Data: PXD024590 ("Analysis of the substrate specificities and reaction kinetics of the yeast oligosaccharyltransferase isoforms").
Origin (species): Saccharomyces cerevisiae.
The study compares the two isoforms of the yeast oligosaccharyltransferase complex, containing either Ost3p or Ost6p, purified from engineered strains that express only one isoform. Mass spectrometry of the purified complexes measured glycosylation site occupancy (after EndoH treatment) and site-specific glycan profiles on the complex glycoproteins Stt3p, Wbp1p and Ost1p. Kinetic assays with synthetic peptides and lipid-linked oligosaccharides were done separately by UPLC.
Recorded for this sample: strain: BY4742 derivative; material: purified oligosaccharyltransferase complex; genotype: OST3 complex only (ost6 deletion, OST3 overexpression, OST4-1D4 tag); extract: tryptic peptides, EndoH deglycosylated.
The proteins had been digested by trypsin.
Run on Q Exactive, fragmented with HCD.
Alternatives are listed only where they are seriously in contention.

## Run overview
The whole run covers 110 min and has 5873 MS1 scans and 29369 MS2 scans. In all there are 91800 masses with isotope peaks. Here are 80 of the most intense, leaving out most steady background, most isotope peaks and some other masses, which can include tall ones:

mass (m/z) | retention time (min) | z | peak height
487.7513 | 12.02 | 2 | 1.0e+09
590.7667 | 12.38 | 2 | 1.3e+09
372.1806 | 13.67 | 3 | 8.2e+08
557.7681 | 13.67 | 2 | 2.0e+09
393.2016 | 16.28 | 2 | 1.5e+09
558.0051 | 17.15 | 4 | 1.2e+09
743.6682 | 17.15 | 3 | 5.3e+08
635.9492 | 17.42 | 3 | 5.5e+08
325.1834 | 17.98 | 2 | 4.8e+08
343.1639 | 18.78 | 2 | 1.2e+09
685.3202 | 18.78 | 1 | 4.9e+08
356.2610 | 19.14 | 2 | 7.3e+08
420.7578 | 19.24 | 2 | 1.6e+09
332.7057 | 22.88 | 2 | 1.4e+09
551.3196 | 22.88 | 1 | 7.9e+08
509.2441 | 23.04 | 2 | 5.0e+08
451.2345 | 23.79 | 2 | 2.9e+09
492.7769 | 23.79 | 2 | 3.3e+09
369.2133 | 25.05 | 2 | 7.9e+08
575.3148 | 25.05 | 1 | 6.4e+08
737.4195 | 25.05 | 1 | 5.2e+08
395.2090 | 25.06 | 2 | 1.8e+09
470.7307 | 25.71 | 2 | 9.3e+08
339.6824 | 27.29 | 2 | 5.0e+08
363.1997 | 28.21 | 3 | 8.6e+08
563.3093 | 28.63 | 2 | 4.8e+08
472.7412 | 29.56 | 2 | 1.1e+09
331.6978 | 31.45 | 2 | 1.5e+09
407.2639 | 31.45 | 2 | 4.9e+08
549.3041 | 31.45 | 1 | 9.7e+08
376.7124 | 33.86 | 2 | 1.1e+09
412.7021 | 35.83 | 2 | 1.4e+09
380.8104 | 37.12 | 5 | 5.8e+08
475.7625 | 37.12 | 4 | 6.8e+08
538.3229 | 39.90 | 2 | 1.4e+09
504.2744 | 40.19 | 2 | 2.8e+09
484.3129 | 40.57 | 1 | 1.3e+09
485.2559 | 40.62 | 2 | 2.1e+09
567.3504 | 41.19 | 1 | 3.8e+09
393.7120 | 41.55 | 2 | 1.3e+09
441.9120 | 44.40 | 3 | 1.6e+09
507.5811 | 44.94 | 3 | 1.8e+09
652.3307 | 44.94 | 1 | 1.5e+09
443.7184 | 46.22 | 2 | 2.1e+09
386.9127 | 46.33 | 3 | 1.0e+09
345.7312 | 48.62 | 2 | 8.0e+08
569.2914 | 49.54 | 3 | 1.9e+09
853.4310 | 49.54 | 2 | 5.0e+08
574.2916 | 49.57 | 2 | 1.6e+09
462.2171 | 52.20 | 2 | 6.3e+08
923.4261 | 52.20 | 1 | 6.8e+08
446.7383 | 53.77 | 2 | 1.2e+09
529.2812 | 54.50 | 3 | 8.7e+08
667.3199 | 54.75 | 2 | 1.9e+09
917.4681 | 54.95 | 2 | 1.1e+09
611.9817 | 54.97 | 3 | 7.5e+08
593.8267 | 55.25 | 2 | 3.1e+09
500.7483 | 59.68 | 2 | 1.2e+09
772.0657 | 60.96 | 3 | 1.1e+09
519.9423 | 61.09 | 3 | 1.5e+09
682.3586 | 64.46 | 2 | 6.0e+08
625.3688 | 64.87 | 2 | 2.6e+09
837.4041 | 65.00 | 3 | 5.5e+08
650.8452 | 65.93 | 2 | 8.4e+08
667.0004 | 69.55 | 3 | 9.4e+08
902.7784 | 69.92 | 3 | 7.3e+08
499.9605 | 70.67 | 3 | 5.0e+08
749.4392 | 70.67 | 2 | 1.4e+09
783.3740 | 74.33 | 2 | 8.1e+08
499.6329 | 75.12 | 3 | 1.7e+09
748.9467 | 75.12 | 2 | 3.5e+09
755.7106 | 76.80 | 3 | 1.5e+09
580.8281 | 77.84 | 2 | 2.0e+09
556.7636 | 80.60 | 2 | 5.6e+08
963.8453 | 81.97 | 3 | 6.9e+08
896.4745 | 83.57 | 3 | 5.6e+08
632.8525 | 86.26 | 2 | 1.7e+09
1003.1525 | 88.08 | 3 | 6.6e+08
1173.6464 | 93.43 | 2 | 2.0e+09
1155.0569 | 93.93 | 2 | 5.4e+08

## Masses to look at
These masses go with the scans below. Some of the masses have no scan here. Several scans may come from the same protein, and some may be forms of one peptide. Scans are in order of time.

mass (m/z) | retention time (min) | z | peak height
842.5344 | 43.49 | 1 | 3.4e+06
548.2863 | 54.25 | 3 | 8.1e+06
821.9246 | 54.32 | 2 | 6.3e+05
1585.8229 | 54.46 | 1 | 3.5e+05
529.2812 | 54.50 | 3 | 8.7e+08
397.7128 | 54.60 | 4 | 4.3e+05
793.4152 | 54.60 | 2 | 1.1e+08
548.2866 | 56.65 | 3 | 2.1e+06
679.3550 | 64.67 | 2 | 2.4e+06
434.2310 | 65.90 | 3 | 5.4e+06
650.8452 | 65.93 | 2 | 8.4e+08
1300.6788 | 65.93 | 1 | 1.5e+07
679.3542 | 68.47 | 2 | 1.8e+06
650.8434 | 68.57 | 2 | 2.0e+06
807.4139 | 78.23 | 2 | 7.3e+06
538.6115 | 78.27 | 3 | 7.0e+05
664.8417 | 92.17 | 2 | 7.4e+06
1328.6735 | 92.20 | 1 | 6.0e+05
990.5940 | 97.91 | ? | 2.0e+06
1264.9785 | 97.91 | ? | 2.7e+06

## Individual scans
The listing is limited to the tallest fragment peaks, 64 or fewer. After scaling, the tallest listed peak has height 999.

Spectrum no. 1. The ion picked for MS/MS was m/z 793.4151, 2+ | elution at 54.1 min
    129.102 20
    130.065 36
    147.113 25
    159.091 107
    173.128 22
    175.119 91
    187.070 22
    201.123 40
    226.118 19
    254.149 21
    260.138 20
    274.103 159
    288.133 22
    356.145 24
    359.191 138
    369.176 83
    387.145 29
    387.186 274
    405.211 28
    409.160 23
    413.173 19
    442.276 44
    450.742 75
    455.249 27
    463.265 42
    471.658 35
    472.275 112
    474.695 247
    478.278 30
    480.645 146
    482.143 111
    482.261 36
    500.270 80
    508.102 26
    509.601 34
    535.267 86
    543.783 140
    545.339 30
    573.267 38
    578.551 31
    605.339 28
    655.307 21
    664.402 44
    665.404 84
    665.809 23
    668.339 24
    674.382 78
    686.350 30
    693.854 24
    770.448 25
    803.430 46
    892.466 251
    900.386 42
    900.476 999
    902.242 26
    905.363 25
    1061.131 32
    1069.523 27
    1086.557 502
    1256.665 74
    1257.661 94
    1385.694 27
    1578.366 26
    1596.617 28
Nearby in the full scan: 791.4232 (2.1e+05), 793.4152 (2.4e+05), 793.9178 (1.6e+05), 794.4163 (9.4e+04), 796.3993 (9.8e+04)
Match: ISEGIWPEEIKER
Reliability: secure
Lower-ranked matches: n/a
Peak assignments: 159.09 is Imm-W, 173.13 is a2, 175.12 is y1, 187.07 is int. EG, 201.12 is b2, 274.10 is int. SEG, 356.15 is int. PEE, 359.19 is a4, 369.18 is b4-H2O, 387.19 is b4, 450.74 is y7^2, 472.28 is a5, 482.26 is b5-H2O, 500.27 is b5, 535.27 is y8-NH3^2, 543.78 is y8^2, 545.34 is y4, 668.34 is b6-H2O, 674.38 is y5, 686.35 is b6, 803.43 is y6, 900.48 is y7, 1069.52 is y8-NH3, 1086.56 is y8, 1256.67 is y10, 1257.66 is y10+i, 1385.69 is y11

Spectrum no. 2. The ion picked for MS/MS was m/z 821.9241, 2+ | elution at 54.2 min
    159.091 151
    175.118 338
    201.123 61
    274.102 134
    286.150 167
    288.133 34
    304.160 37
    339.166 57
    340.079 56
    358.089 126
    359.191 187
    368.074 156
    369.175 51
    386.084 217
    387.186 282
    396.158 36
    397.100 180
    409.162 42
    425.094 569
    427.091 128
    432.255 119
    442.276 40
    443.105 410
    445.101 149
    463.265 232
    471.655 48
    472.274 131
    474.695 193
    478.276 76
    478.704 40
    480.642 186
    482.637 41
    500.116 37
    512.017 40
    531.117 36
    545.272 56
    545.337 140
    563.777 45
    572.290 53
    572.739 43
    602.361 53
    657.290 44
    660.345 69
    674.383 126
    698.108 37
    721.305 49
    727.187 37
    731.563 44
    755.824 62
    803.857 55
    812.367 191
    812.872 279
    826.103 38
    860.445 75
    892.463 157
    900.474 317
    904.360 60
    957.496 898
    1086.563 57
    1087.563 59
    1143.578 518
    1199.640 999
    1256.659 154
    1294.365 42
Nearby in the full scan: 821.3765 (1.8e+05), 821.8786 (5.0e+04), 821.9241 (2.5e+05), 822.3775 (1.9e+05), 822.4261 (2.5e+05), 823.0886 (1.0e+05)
Against scan 1, this peptide measures about 57.02 Da heavier. Shared peaks include scan 1's b2, b4, y1, y4 and y5. Moved by the same mass, divided by the ion's charge: that scan's y6 to 860.45, y7 to 957.50, y8 to 1143.58, y8^2 to 572.29.
Match: ISEGIWPE[+57.0215]EIKER
Reliability: favoured
Lower-ranked matches: n/a
Peak assignments: 159.09 is Imm-W, 175.12 is y1, 201.12 is b2, 274.10 is int. SEG, 286.15 is y2-H2O, 304.16 is y2, 359.19 is a4, 369.18 is b4-H2O, 387.19 is b4, 432.26 is y3, 545.34 is y4, 563.78 is y8-NH3^2, 572.29 is y8^2, 674.38 is y5, 860.45 is y6, 957.50 is y7, 1143.58 is y8, 1256.66 is y9

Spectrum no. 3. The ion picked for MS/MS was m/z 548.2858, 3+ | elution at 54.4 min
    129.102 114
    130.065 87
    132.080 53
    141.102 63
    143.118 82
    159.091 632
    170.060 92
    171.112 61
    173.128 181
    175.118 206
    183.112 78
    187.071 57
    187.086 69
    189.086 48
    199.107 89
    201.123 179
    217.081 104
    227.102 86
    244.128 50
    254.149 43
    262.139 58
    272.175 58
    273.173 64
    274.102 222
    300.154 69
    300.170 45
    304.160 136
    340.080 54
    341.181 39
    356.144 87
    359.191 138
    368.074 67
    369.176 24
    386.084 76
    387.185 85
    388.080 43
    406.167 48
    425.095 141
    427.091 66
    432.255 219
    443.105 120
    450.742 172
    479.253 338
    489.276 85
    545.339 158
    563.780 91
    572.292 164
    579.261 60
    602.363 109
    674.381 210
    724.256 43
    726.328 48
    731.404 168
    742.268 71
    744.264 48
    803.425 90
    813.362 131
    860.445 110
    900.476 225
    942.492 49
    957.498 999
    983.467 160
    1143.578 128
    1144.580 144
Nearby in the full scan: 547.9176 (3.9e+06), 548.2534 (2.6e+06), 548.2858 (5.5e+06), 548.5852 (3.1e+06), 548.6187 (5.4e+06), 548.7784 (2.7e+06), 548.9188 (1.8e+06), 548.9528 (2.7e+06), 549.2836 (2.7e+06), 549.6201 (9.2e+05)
Match: ISEGIWPE[+57.0215]EIKER
Reliability: outside chance
Lower-ranked matches: ISEGIWPEE[+57.0215]IKER - outside chance
Positional isomers that this scan does not fully resolve.
Peak assignments, taking the likeliest candidate: 143.12 is int. GI-CO, 159.09 is Imm-W, 171.11 is int. GI, 173.13 is a2, 175.12 is y1, 183.11 is b2-H2O, 187.07 is int. EG, 189.09 is int. SE-CO, 201.12 is b2, 217.08 is int. SE, 272.18 is int. IW-CO, 273.17 is y4^2, 274.10 is int. SEG, 300.15 is int. EGI, 300.17 is int. IW, 304.16 is y2, 359.19 is a4, 369.18 is b4-H2O, 387.19 is b4, 432.26 is y3, 479.25 is y7^2, 545.34 is y4, 563.78 is y8-NH3^2, 572.29 is y8^2, 674.38 is y5, 860.45 is y6, 957.50 is y7, 1143.58 is y8, 1144.58 is y8+i

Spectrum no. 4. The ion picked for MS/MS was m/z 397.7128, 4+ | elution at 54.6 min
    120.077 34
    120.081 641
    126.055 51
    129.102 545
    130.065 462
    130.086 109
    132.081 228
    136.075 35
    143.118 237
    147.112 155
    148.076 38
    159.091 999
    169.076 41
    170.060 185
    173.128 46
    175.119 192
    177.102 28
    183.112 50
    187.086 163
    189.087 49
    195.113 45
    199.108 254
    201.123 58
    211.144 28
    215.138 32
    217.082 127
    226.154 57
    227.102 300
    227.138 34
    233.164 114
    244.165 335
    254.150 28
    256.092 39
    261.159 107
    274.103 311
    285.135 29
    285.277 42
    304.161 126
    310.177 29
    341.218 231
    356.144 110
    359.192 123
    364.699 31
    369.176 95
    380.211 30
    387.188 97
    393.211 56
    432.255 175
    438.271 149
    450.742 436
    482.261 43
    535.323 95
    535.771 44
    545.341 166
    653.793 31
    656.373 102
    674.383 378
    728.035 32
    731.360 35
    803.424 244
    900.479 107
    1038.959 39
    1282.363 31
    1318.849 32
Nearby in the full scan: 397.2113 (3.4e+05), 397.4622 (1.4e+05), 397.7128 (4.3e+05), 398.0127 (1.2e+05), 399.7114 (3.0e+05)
Match: ISEGIWPEEIKER isolated at M+2
Reliability: secure
Lower-ranked matches: n/a
Peak assignments: 159.09 is Imm-W, 173.13 is a2, 175.12 is y1, 183.11 is b2-H2O, 201.12 is b2, 256.09 is int. SEG-H2O, 274.10 is int. SEG, 304.16 is y2, 356.14 is int. PEE, 359.19 is a4, 369.18 is b4-H2O, 387.19 is b4, 393.21 is y6-H2O^2, 432.26 is y3, 450.74 is y7^2, 482.26 is b5-H2O, 545.34 is y4, 656.37 is y5-H2O, 674.38 is y5, 803.42 is y6, 900.48 is y7

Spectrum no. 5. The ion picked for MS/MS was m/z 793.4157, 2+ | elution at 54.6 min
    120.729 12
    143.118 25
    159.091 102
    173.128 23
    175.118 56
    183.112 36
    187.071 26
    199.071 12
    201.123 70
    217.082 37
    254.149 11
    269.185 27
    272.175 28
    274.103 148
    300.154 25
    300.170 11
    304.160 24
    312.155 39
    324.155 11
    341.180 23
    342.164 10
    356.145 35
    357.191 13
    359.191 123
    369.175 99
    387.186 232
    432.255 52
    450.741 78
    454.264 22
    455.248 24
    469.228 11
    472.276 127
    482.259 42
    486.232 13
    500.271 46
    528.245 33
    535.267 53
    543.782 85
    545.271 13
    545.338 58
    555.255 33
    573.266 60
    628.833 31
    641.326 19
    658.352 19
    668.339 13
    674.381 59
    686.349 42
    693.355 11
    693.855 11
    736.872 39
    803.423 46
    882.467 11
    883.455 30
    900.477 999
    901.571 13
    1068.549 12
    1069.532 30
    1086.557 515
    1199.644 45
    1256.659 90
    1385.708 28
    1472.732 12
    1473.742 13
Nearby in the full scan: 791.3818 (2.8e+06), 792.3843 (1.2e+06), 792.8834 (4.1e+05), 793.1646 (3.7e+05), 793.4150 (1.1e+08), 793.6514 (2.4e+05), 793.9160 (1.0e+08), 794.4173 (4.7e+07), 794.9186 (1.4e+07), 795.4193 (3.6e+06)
The same precursor as scan 1. The peaks in common include that scan's y5, y6, y7, y7^2, y8, y8^2, y10 and y11.
Match: ISEGIWPEEIKER
Reliability: secure
Lower-ranked matches: n/a
Peak assignments: 159.09 is Imm-W, 173.13 is a2, 175.12 is y1, 183.11 is b2-H2O, 187.07 is int. EG, 199.07 is int. SE-H2O, 201.12 is b2, 217.08 is int. SE, 272.18 is int. IW-CO, 274.10 is int. SEG, 300.15 is int. EGI, 300.17 is int. IW, 304.16 is y2, 312.16 is b3-H2O, 356.15 is int. PEE, 357.19 is int. GIW, 359.19 is a4, 369.18 is b4-H2O, 387.19 is b4, 432.26 is y3, 450.74 is y7^2, 469.23 is int. PEEI, 472.28 is a5, 482.26 is b5-H2O, 486.23 is int. EGIW, 500.27 is b5, 535.27 is y8-NH3^2, 543.78 is y8^2, 545.34 is y4, 628.83 is y10^2, 658.35 is a6, 668.34 is b6-H2O, 674.38 is y5, 686.35 is b6, 693.36 is y11^2, 693.86 is y11^2+i, 736.87 is y12^2, 803.42 is y6, 882.47 is y7-H2O, 883.46 is y7-NH3, 900.48 is y7, 1068.55 is y8-H2O, 1069.53 is y8-NH3, 1086.56 is y8, 1199.64 is y9, 1256.66 is y10, 1385.71 is y11, 1472.73 is y12, 1473.74 is y12+i

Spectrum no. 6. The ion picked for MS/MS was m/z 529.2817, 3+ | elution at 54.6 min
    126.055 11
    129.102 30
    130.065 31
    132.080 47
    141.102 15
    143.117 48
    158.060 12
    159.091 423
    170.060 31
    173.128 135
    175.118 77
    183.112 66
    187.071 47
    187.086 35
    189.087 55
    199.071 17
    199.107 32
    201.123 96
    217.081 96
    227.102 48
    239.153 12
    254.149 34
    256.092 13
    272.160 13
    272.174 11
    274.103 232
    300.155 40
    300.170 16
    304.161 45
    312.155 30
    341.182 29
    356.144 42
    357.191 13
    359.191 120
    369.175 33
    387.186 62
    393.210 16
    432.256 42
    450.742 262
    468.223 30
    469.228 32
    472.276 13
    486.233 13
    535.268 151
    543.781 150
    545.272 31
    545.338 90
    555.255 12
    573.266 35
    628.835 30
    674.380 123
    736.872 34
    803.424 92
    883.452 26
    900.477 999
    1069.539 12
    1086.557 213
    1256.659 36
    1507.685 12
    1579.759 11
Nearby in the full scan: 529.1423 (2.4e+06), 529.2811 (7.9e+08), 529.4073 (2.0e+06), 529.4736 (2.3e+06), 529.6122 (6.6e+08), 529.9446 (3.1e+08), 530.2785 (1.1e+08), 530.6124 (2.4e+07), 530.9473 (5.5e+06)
The same neutral mass as scan 5, in a different charge state and at about the same time. Shared peaks include that scan's y6, y7, y7^2, y8, y8^2, y10, y10^2 and y12^2.
Match: ISEGIWPEEIKER
Reliability: secure
Lower-ranked matches: n/a
Peak assignments: 159.09 is Imm-W, 173.13 is a2, 175.12 is y1, 183.11 is b2-H2O, 187.07 is int. EG, 189.09 is int. SE-CO, 199.07 is int. SE-H2O, 199.11 is int. PE-CO, 201.12 is b2, 217.08 is int. SE, 227.10 is int. PE, 256.09 is int. SEG-H2O, 272.17 is int. IW-CO, 274.10 is int. SEG, 300.16 is int. EGI, 300.17 is int. IW, 304.16 is y2, 312.16 is b3-H2O, 356.14 is int. PEE, 357.19 is int. GIW, 359.19 is a4, 369.18 is b4-H2O, 387.19 is b4, 393.21 is y6-H2O^2, 432.26 is y3, 450.74 is y7^2, 469.23 is int. PEEI, 486.23 is int. EGIW, 535.27 is y8-NH3^2, 543.78 is y8^2, 545.34 is y4, 628.84 is y10^2, 674.38 is y5, 736.87 is y12^2, 803.42 is y6, 883.45 is y7-NH3, 900.48 is y7, 1086.56 is y8, 1256.66 is y10

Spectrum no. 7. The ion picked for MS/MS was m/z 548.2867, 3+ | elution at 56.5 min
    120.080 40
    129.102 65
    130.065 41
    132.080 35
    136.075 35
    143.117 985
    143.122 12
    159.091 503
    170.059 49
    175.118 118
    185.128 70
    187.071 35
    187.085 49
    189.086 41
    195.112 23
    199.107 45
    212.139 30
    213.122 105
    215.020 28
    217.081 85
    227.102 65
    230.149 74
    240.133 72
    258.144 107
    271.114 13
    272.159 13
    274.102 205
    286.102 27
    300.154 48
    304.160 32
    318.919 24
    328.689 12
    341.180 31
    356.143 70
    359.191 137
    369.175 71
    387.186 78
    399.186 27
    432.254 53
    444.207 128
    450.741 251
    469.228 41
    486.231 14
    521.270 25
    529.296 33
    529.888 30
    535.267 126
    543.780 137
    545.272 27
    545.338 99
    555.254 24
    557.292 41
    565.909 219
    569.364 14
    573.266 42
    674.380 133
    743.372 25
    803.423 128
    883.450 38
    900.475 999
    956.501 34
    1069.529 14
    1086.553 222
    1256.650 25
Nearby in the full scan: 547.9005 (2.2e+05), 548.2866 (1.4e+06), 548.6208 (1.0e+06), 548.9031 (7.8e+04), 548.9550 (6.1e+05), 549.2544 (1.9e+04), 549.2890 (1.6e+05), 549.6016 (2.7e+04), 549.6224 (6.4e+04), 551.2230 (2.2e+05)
Relative to scan 6, the neutral mass is about 57.02 Da heavier. Recurring here: that scan's y4, y5, y6, y7, y7^2, y8, y8^2 and y10. Moved by the same mass: that scan's b2 to 258.14, b4 to 444.21.
Match: [+57.0215]-ISEGIWPEEIKER
Reliability: favoured
Lower-ranked matches: n/a
Peak assignments: 143.12 is a1, 159.09 is Imm-W, 175.12 is y1, 187.07 is int. EG, 189.09 is int. SE-CO, 199.11 is int. PE-CO, 217.08 is int. SE, 227.10 is int. PE, 230.15 is a2, 240.13 is b2-H2O, 258.14 is b2, 274.10 is int. SEG, 300.15 is int. EGI, 304.16 is y2, 328.69 is y5-H2O^2, 356.14 is int. PEE, 359.19 is a3, 369.18 is b3-H2O, 387.19 is b3, 432.25 is y3, 444.21 is b4, 450.74 is y7^2, 469.23 is int. PEEI, 486.23 is int. EGIW, 529.30 is a5, 535.27 is y8-NH3^2, 543.78 is y8^2, 545.34 is y4, 557.29 is b5, 674.38 is y5, 743.37 is b6, 803.42 is y6, 883.45 is y7-NH3, 900.48 is y7, 1069.53 is y8-NH3, 1086.55 is y8, 1256.65 is y10

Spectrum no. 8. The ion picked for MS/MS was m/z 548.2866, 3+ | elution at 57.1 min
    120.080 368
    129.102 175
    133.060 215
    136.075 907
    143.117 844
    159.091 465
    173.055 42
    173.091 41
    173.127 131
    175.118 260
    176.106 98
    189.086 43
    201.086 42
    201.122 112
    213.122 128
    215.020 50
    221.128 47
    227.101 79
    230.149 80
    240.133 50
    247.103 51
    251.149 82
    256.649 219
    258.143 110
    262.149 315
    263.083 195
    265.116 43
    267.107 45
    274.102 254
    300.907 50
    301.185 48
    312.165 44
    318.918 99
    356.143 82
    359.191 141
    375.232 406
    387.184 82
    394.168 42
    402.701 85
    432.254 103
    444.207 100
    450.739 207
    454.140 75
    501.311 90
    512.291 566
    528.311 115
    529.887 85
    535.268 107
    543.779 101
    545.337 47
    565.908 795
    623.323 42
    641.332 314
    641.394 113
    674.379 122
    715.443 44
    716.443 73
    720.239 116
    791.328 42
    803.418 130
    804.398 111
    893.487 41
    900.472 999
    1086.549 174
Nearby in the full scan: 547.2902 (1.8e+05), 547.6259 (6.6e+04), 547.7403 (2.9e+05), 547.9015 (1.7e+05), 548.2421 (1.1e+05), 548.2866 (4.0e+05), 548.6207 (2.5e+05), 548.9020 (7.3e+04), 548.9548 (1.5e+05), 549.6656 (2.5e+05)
Relative to scan 6, this peptide measures about 57.01 Da heavier. The peaks in common include scan 6's y3, y4, y5, y6, y7, y7^2, y8 and y8^2. Moved by the same mass: that scan's b2 to 258.14, b4 to 444.21.
Match: [+57.0215]-ISEGIWPEEIKER
Reliability: favoured
Lower-ranked matches: ISE[+57.0215]GIWPEEIKER - outside chance
Positional isomers that this scan does not fully resolve.
Peak assignments, taking the likeliest candidate: 143.12 is a1, 159.09 is Imm-W, 175.12 is y1, 230.15 is a2, 240.13 is b2-H2O, 258.14 is b2, 274.10 is int. SEG, 356.14 is int. PEE, 359.19 is a3, 387.18 is b3, 432.25 is y3, 444.21 is b4, 450.74 is y7^2, 528.31 is y4-NH3, 535.27 is y8-NH3^2, 543.78 is y8^2, 545.34 is y4, 674.38 is y5, 803.42 is y6, 900.47 is y7, 1086.55 is y8

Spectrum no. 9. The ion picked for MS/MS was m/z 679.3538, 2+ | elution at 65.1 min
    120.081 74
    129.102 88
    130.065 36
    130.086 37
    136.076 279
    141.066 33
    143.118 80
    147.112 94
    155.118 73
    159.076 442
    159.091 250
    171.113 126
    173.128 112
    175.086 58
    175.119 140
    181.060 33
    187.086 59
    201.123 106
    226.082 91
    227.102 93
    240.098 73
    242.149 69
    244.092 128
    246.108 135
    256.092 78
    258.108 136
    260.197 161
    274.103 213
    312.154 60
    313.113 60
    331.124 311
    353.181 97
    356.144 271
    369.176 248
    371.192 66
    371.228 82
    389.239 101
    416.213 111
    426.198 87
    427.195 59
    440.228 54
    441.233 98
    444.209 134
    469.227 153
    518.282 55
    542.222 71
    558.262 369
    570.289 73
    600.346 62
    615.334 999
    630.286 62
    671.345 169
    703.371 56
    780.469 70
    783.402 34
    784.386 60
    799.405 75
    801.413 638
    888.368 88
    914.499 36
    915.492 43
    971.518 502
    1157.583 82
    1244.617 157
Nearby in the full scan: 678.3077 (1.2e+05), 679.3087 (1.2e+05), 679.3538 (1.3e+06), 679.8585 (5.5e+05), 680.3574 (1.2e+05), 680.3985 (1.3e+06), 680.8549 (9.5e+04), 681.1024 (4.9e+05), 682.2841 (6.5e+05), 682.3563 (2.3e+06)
Relative to scan 5, this peptide measures about 228.12 Da lighter. Recurring here: scan 5's b2. Shifted by that mass: scan 5's y9 to 971.52 (y8 here), y11 to 1157.58 (y9 here), y12 to 1244.62 (y10 here).
Match: ISE[+57.0215]GIWPEEIK
Reliability: probable
Lower-ranked matches: n/a
Peak assignments: 129.10 is y1-H2O, 130.09 is y1-NH3, 143.12 is int. GI-CO, 147.11 is y1, 159.09 is Imm-W, 171.11 is int. GI, 173.13 is a2, 201.12 is b2, 226.08 is int. E[+57.0215]G-H2O, 227.10 is int. PE, 244.09 is int. E[+57.0215]G, 246.11 is int. SE[+57.0215]-CO, 256.09 is int. SE[+57.0215]-H2O, 260.20 is y2, 274.10 is int. SE[+57.0215], 313.11 is int. SE[+57.0215]G-H2O, 331.12 is int. SE[+57.0215]G, 356.14 is int. PEE, 369.18 is b3-H2O, 371.23 is y3-H2O, 389.24 is y3, 416.21 is a4, 426.20 is b4-H2O, 444.21 is b4, 469.23 is int. PEEI, 518.28 is y4, 542.22 is int. WPEE, 570.29 is y9-H2O^2, 615.33 is y5, 783.40 is y6-H2O, 784.39 is y6-NH3, 801.41 is y6, 914.50 is y7, 971.52 is y8, 1157.58 is y9, 1244.62 is y10

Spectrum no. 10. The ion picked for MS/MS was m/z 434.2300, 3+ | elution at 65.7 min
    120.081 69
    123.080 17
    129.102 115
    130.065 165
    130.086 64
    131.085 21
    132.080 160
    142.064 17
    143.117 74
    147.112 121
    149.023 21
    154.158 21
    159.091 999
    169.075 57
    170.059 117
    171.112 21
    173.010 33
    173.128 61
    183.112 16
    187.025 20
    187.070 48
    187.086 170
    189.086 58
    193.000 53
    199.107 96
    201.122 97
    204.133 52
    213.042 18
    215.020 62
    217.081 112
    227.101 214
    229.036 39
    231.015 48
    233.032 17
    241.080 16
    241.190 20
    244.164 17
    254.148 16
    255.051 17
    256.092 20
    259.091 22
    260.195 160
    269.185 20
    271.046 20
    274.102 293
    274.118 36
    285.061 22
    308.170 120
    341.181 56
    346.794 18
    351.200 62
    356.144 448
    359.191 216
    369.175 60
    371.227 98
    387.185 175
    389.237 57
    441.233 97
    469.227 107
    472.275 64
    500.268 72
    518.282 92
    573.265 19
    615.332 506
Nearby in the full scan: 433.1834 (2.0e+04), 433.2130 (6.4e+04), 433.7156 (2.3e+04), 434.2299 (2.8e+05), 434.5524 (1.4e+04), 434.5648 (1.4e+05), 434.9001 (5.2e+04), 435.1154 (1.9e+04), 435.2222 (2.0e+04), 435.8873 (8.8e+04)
Against scan 9, the neutral mass is about 57.02 Da lighter. The peaks in common include that scan's b2, y1, y2, y3, y4 and y5. Moved by the same mass: scan 9's b4 to 387.19.
Match: ISEGIWPEEIK
Reliability: secure
Lower-ranked matches: n/a
Peak assignments: 129.10 is y1-H2O, 130.09 is y1-NH3, 143.12 is int. GI-CO, 147.11 is y1, 159.09 is Imm-W, 171.11 is int. GI, 173.13 is a2, 183.11 is b2-H2O, 187.07 is int. EG, 189.09 is int. SE-CO, 199.11 is int. PE-CO, 201.12 is b2, 217.08 is int. SE, 227.10 is int. PE, 241.08 is int. EE-H2O, 256.09 is int. SEG-H2O, 259.09 is int. EE, 260.20 is y2, 274.10 is int. SEG, 308.17 is y5^2, 356.14 is int. PEE, 359.19 is a4, 369.18 is b4-H2O, 371.23 is y3-H2O, 387.19 is b4, 389.24 is y3, 469.23 is int. PEEI, 472.28 is a5, 500.27 is b5, 518.28 is y4, 615.33 is y5

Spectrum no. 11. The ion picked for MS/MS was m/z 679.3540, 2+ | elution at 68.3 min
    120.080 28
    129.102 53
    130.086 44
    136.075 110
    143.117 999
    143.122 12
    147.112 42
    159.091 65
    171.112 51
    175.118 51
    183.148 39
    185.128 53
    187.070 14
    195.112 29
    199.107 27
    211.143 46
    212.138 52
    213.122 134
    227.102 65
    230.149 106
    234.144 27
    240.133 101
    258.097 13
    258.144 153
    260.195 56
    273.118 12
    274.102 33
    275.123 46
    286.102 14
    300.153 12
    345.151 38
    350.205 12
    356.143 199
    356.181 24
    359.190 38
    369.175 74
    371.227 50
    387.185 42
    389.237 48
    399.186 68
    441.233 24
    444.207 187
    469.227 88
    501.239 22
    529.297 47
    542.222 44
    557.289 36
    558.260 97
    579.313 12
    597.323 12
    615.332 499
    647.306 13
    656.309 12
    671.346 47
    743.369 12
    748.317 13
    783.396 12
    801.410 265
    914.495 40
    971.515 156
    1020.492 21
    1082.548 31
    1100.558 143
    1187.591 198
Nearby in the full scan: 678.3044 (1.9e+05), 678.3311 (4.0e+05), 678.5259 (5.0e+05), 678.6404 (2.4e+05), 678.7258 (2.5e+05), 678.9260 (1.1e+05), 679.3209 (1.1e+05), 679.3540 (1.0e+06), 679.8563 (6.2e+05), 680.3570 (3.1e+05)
The same precursor as scan 9, but 3 min later. A modification may sit on another residue here, which would move the fragments between the two sites. The peaks in common include that scan's b4, y1, y2, y3, y5, y6, y7 and y8.
Match: [+57.0215]-ISEGIWPEEIK
Reliability: probable
Lower-ranked matches: n/a
Peak assignments: 129.10 is y1-H2O, 130.09 is y1-NH3, 143.12 is a1, 147.11 is y1, 159.09 is Imm-W, 171.11 is b1, 187.07 is int. EG, 199.11 is int. PE-CO, 227.10 is int. PE, 230.15 is a2, 240.13 is b2-H2O, 258.14 is b2, 260.20 is y2, 274.10 is int. SEG, 300.15 is int. EGI, 356.14 is int. PEE, 359.19 is a3, 369.18 is b3-H2O, 371.23 is y3-H2O, 387.19 is b3, 389.24 is y3, 444.21 is b4, 469.23 is int. PEEI, 529.30 is a5, 542.22 is int. WPEE, 557.29 is b5, 597.32 is y5-H2O, 615.33 is y5, 743.37 is b6, 783.40 is y6-H2O, 801.41 is y6, 914.50 is y7, 971.52 is y8, 1082.55 is y9-H2O, 1100.56 is y9, 1187.59 is y10

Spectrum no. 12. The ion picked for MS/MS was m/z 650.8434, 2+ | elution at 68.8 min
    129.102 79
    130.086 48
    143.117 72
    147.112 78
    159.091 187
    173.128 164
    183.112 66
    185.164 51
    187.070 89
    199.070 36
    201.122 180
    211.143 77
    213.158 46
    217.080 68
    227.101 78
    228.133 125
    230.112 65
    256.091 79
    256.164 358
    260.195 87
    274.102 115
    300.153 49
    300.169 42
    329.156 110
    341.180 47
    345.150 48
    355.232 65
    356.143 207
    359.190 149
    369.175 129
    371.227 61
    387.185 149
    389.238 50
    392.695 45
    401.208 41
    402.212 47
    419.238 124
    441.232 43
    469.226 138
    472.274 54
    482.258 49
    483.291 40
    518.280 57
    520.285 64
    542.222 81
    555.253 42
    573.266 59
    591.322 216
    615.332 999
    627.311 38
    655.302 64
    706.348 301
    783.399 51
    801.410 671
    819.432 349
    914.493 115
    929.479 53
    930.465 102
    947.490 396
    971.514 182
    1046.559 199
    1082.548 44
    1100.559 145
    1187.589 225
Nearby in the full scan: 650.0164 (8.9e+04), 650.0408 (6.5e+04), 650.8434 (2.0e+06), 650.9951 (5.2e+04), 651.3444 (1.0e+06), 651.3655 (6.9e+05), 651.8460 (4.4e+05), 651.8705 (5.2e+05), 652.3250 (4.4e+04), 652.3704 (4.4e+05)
The same neutral mass as scan 10, in a different charge state, but 3 min later. The peaks in common include scan 10's b2, b4, y1, y2, y3, y4 and y5.
Match: ISEGIWPEEIK
Reliability: secure
Lower-ranked matches: n/a
Peak assignments: 129.10 is y1-H2O, 130.09 is y1-NH3, 147.11 is y1, 159.09 is Imm-W, 173.13 is a2, 183.11 is b2-H2O, 187.07 is int. EG, 199.07 is int. SE-H2O, 201.12 is b2, 217.08 is int. SE, 227.10 is int. PE, 256.09 is int. SEG-H2O, 260.20 is y2, 274.10 is int. SEG, 300.15 is int. EGI, 300.17 is int. IW, 356.14 is int. PEE, 359.19 is a4, 369.18 is b4-H2O, 371.23 is y3-H2O, 387.19 is b4, 389.24 is y3, 392.70 is y6-NH3^2, 401.21 is y6^2, 469.23 is int. PEEI, 482.26 is b5-H2O, 518.28 is y4, 542.22 is int. WPEE, 615.33 is y5, 783.40 is b7, 801.41 is y6, 914.49 is y7, 971.51 is y8, 1082.55 is y9-H2O, 1100.56 is y9, 1187.59 is y10

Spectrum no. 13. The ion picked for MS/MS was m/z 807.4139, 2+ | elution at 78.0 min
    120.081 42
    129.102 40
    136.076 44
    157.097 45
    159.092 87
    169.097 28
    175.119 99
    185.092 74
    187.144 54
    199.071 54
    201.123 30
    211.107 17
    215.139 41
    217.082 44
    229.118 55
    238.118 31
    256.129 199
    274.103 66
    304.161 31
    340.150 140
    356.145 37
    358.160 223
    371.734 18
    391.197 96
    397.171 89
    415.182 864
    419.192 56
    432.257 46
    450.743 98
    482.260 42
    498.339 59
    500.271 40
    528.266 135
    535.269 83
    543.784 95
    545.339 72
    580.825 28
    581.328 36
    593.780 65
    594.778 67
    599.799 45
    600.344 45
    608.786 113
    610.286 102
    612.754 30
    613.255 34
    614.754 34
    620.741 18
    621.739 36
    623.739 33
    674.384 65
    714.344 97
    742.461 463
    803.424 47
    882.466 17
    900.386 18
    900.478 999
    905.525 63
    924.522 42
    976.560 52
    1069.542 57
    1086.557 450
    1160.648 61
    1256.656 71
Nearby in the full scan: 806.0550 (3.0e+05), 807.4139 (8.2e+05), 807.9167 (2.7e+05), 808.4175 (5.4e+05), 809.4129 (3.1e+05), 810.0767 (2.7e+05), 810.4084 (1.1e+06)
Compared with scan 6, the neutral mass is about 27.99 Da heavier. Shared peaks include that scan's y4, y5, y6, y7, y7^2, y8, y8^2 and y10. Shifted by that mass: scan 6's b2 to 229.12, b4 to 415.18.
Match: [+27.9949]-ISEGIWPEEIKER
Reliability: probable
Lower-ranked matches: IS[+27.9949]EGIWPEEIKER - outside chance
Positional isomers that this scan does not fully resolve.
Peak assignments, taking the likeliest candidate: 159.09 is Imm-W, 175.12 is y1, 199.07 is int. SE-H2O, 201.12 is a2, 211.11 is b2-H2O, 217.08 is int. SE, 229.12 is b2, 274.10 is int. SEG, 304.16 is y2, 340.15 is b3-H2O, 356.15 is int. PEE, 358.16 is b3, 397.17 is b4-H2O, 415.18 is b4, 432.26 is y3, 450.74 is y7^2, 500.27 is a5, 528.27 is b5, 535.27 is y8-NH3^2, 543.78 is y8^2, 545.34 is y4, 674.38 is y5, 714.34 is b6, 803.42 is y6, 882.47 is y7-H2O, 900.48 is y7, 1086.56 is y8, 1256.66 is y10

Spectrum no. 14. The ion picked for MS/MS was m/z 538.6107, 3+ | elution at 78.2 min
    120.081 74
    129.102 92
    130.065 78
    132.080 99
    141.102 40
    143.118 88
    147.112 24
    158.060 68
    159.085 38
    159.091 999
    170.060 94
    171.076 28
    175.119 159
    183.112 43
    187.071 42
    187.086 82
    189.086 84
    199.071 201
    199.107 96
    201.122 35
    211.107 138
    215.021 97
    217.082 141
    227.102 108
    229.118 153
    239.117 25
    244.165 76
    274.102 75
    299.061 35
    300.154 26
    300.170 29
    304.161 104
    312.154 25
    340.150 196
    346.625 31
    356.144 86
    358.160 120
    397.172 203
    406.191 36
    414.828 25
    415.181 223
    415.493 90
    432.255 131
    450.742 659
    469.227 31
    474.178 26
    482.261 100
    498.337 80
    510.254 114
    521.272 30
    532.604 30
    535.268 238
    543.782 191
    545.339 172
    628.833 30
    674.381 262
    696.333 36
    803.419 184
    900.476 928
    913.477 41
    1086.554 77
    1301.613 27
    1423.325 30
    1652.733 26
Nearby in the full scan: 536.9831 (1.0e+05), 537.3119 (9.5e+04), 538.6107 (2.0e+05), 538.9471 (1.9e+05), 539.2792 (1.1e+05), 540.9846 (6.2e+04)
Same neutral mass as scan 13, in a different charge state and at about the same time. The peaks in common include that scan's y3, y4, y5, y6, y7, y7^2, y8 and y8^2.
Match: [+27.9949]-ISEGIWPEEIKER
Reliability: favoured
Lower-ranked matches: IS[+27.9949]EGIWPEEIKER - outside chance
Positional isomers that this scan does not fully resolve.
Peak assignments, taking the likeliest candidate: 159.09 is Imm-W, 175.12 is y1, 187.07 is int. EG, 189.09 is int. SE-CO, 199.07 is int. SE-H2O, 199.11 is int. PE-CO, 201.12 is a2, 211.11 is b2-H2O, 217.08 is int. SE, 227.10 is int. PE, 229.12 is b2, 274.10 is int. SEG, 300.15 is int. EGI, 300.17 is int. IW, 304.16 is y2, 340.15 is b3-H2O, 356.14 is int. PEE, 358.16 is b3, 397.17 is b4-H2O, 415.18 is b4, 432.26 is y3, 450.74 is y7^2, 469.23 is int. PEEI, 510.25 is b5-H2O, 532.60 is precursor-H2O^3, 535.27 is y8-NH3^2, 543.78 is y8^2, 545.34 is y4, 628.83 is y10^2, 674.38 is y5, 696.33 is b6-H2O, 803.42 is y6, 900.48 is y7, 1086.55 is y8

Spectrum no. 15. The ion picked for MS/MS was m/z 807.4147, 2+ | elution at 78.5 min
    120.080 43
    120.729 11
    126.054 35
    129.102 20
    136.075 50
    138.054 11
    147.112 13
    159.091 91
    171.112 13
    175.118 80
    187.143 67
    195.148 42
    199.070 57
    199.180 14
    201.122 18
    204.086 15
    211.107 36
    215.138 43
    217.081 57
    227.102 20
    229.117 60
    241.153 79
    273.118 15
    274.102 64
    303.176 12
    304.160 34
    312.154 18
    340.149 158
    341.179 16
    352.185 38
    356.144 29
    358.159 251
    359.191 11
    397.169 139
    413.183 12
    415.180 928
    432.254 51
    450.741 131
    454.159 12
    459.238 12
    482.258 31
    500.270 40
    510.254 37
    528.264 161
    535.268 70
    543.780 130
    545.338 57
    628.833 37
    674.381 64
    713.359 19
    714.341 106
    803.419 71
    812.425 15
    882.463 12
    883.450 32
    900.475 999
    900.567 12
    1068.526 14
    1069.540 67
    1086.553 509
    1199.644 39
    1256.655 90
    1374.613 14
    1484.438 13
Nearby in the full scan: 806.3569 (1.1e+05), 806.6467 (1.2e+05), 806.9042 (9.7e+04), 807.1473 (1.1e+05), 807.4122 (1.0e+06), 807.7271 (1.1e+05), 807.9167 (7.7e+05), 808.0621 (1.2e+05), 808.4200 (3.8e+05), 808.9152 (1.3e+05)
The same precursor as scan 13. The peaks in common include that scan's y4, y5, y6, y7, y7^2, y8, y8^2 and y10.
Match: [+27.9949]-ISEGIWPEEIKER
Reliability: favoured
Lower-ranked matches: IS[+27.9949]EGIWPEEIKER - outside chance
Positional isomers that this scan does not fully resolve.
Peak assignments, taking the likeliest candidate: 159.09 is Imm-W, 171.11 is int. GI, 175.12 is y1, 199.07 is int. SE-H2O, 201.12 is a2, 211.11 is b2-H2O, 217.08 is int. SE, 227.10 is int. PE, 229.12 is b2, 274.10 is int. SEG, 304.16 is y2, 340.15 is b3-H2O, 356.14 is int. PEE, 358.16 is b3, 397.17 is b4-H2O, 413.18 is int. WPE, 415.18 is b4, 432.25 is y3, 450.74 is y7^2, 500.27 is a5, 510.25 is b5-H2O, 528.26 is b5, 535.27 is y8-NH3^2, 543.78 is y8^2, 545.34 is y4, 628.83 is y10^2, 674.38 is y5, 714.34 is b6, 803.42 is y6, 882.46 is y7-H2O, 883.45 is y7-NH3, 900.48 is y7, 1086.55 is y8, 1199.64 is y9, 1256.66 is y10

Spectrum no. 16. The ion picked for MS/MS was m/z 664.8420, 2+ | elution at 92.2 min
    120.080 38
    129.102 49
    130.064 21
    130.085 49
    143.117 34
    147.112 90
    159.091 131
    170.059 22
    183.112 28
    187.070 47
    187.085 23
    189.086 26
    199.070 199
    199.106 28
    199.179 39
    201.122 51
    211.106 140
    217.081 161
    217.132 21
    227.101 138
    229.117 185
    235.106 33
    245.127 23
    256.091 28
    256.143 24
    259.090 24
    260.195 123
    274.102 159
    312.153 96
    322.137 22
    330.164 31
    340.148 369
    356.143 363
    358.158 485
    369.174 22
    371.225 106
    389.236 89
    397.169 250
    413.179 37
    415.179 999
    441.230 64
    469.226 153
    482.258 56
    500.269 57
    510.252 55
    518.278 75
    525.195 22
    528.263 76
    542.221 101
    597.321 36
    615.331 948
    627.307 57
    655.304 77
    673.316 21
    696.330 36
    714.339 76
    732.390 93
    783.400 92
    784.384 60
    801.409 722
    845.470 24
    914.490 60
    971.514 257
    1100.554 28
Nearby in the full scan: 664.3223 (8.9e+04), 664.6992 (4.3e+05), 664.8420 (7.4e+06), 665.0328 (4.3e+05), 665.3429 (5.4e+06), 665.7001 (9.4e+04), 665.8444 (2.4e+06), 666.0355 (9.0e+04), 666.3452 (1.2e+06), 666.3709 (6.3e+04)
Compared with scan 12, this peptide measures about 28.00 Da heavier. Shared peaks include scan 12's y2, y3, y4, y5, y6, y7, y8 and y9. Shifted by that mass: that scan's b2 to 229.12, b4 to 415.18.
Match: [+27.9949]-ISEGIWPEEIK
Reliability: probable
Lower-ranked matches: n/a
Peak assignments: 129.10 is y1-H2O, 130.09 is y1-NH3, 147.11 is y1, 159.09 is Imm-W, 187.07 is int. EG, 189.09 is int. SE-CO, 199.07 is int. SE-H2O, 199.11 is int. PE-CO, 201.12 is a2, 211.11 is b2-H2O, 217.08 is int. SE, 227.10 is int. PE, 229.12 is b2, 256.09 is int. SEG-H2O, 259.09 is int. EE, 260.20 is y2, 274.10 is int. SEG, 330.16 is a3, 340.15 is b3-H2O, 356.14 is int. PEE, 358.16 is b3, 371.23 is y3-H2O, 389.24 is y3, 397.17 is b4-H2O, 413.18 is int. WPE, 415.18 is b4, 469.23 is int. PEEI, 500.27 is y4-H2O, 510.25 is b5-H2O, 518.28 is y4, 528.26 is b5, 542.22 is int. WPEE, 597.32 is y5-H2O, 615.33 is y5, 696.33 is b6-H2O, 714.34 is b6, 783.40 is y6-H2O, 784.38 is y6-NH3, 801.41 is y6, 914.49 is y7, 971.51 is y8, 1100.55 is y9

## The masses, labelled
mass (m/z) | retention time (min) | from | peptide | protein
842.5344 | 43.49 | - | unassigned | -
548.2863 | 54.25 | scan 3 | ISEGIWPE[+57.0215]EIKER (only a guess) | STT3, if the peptide is right
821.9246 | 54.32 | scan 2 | ISEGIWPE[+57.0215]EIKER (uncertain) | STT3, if the peptide is right
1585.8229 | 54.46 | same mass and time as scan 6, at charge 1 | ISEGIWPEEIKER | STT3
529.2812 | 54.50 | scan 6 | ISEGIWPEEIKER | STT3
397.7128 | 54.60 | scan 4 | ISEGIWPEEIKER isolated at M+2 | STT3
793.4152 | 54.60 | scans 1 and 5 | ISEGIWPEEIKER | STT3
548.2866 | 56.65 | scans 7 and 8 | [+57.0215]-ISEGIWPEEIKER (uncertain) | STT3, if the peptide is right
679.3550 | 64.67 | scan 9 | ISE[+57.0215]GIWPEEIK | STT3
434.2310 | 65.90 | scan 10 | ISEGIWPEEIK | STT3
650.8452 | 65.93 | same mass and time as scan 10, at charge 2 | ISEGIWPEEIK | STT3
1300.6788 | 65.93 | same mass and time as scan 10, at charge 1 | ISEGIWPEEIK | STT3
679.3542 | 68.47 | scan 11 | [+57.0215]-ISEGIWPEEIK | STT3
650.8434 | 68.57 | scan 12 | ISEGIWPEEIK | STT3
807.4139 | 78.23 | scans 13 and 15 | [+27.9949]-ISEGIWPEEIKER (site uncertain) | STT3
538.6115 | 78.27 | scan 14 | [+27.9949]-ISEGIWPEEIKER (site uncertain) | STT3
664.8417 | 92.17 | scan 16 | [+27.9949]-ISEGIWPEEIK | STT3
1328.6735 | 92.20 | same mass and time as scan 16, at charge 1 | [+27.9949]-ISEGIWPEEIK | STT3
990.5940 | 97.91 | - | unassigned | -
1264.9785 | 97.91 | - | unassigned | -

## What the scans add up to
- Scans 1, 4, 5, 6, 9, 10, 11, 12, 13, 14, 15 and 16: 2 peptides of Dolichyl-diphosphooligosaccharide--protein glycosyltransferase subunit STT3 (STT3, P39007). These scans cover residues 593-605 of its 718 residues. Scans 2, 3, 7 and 8 may belong here too.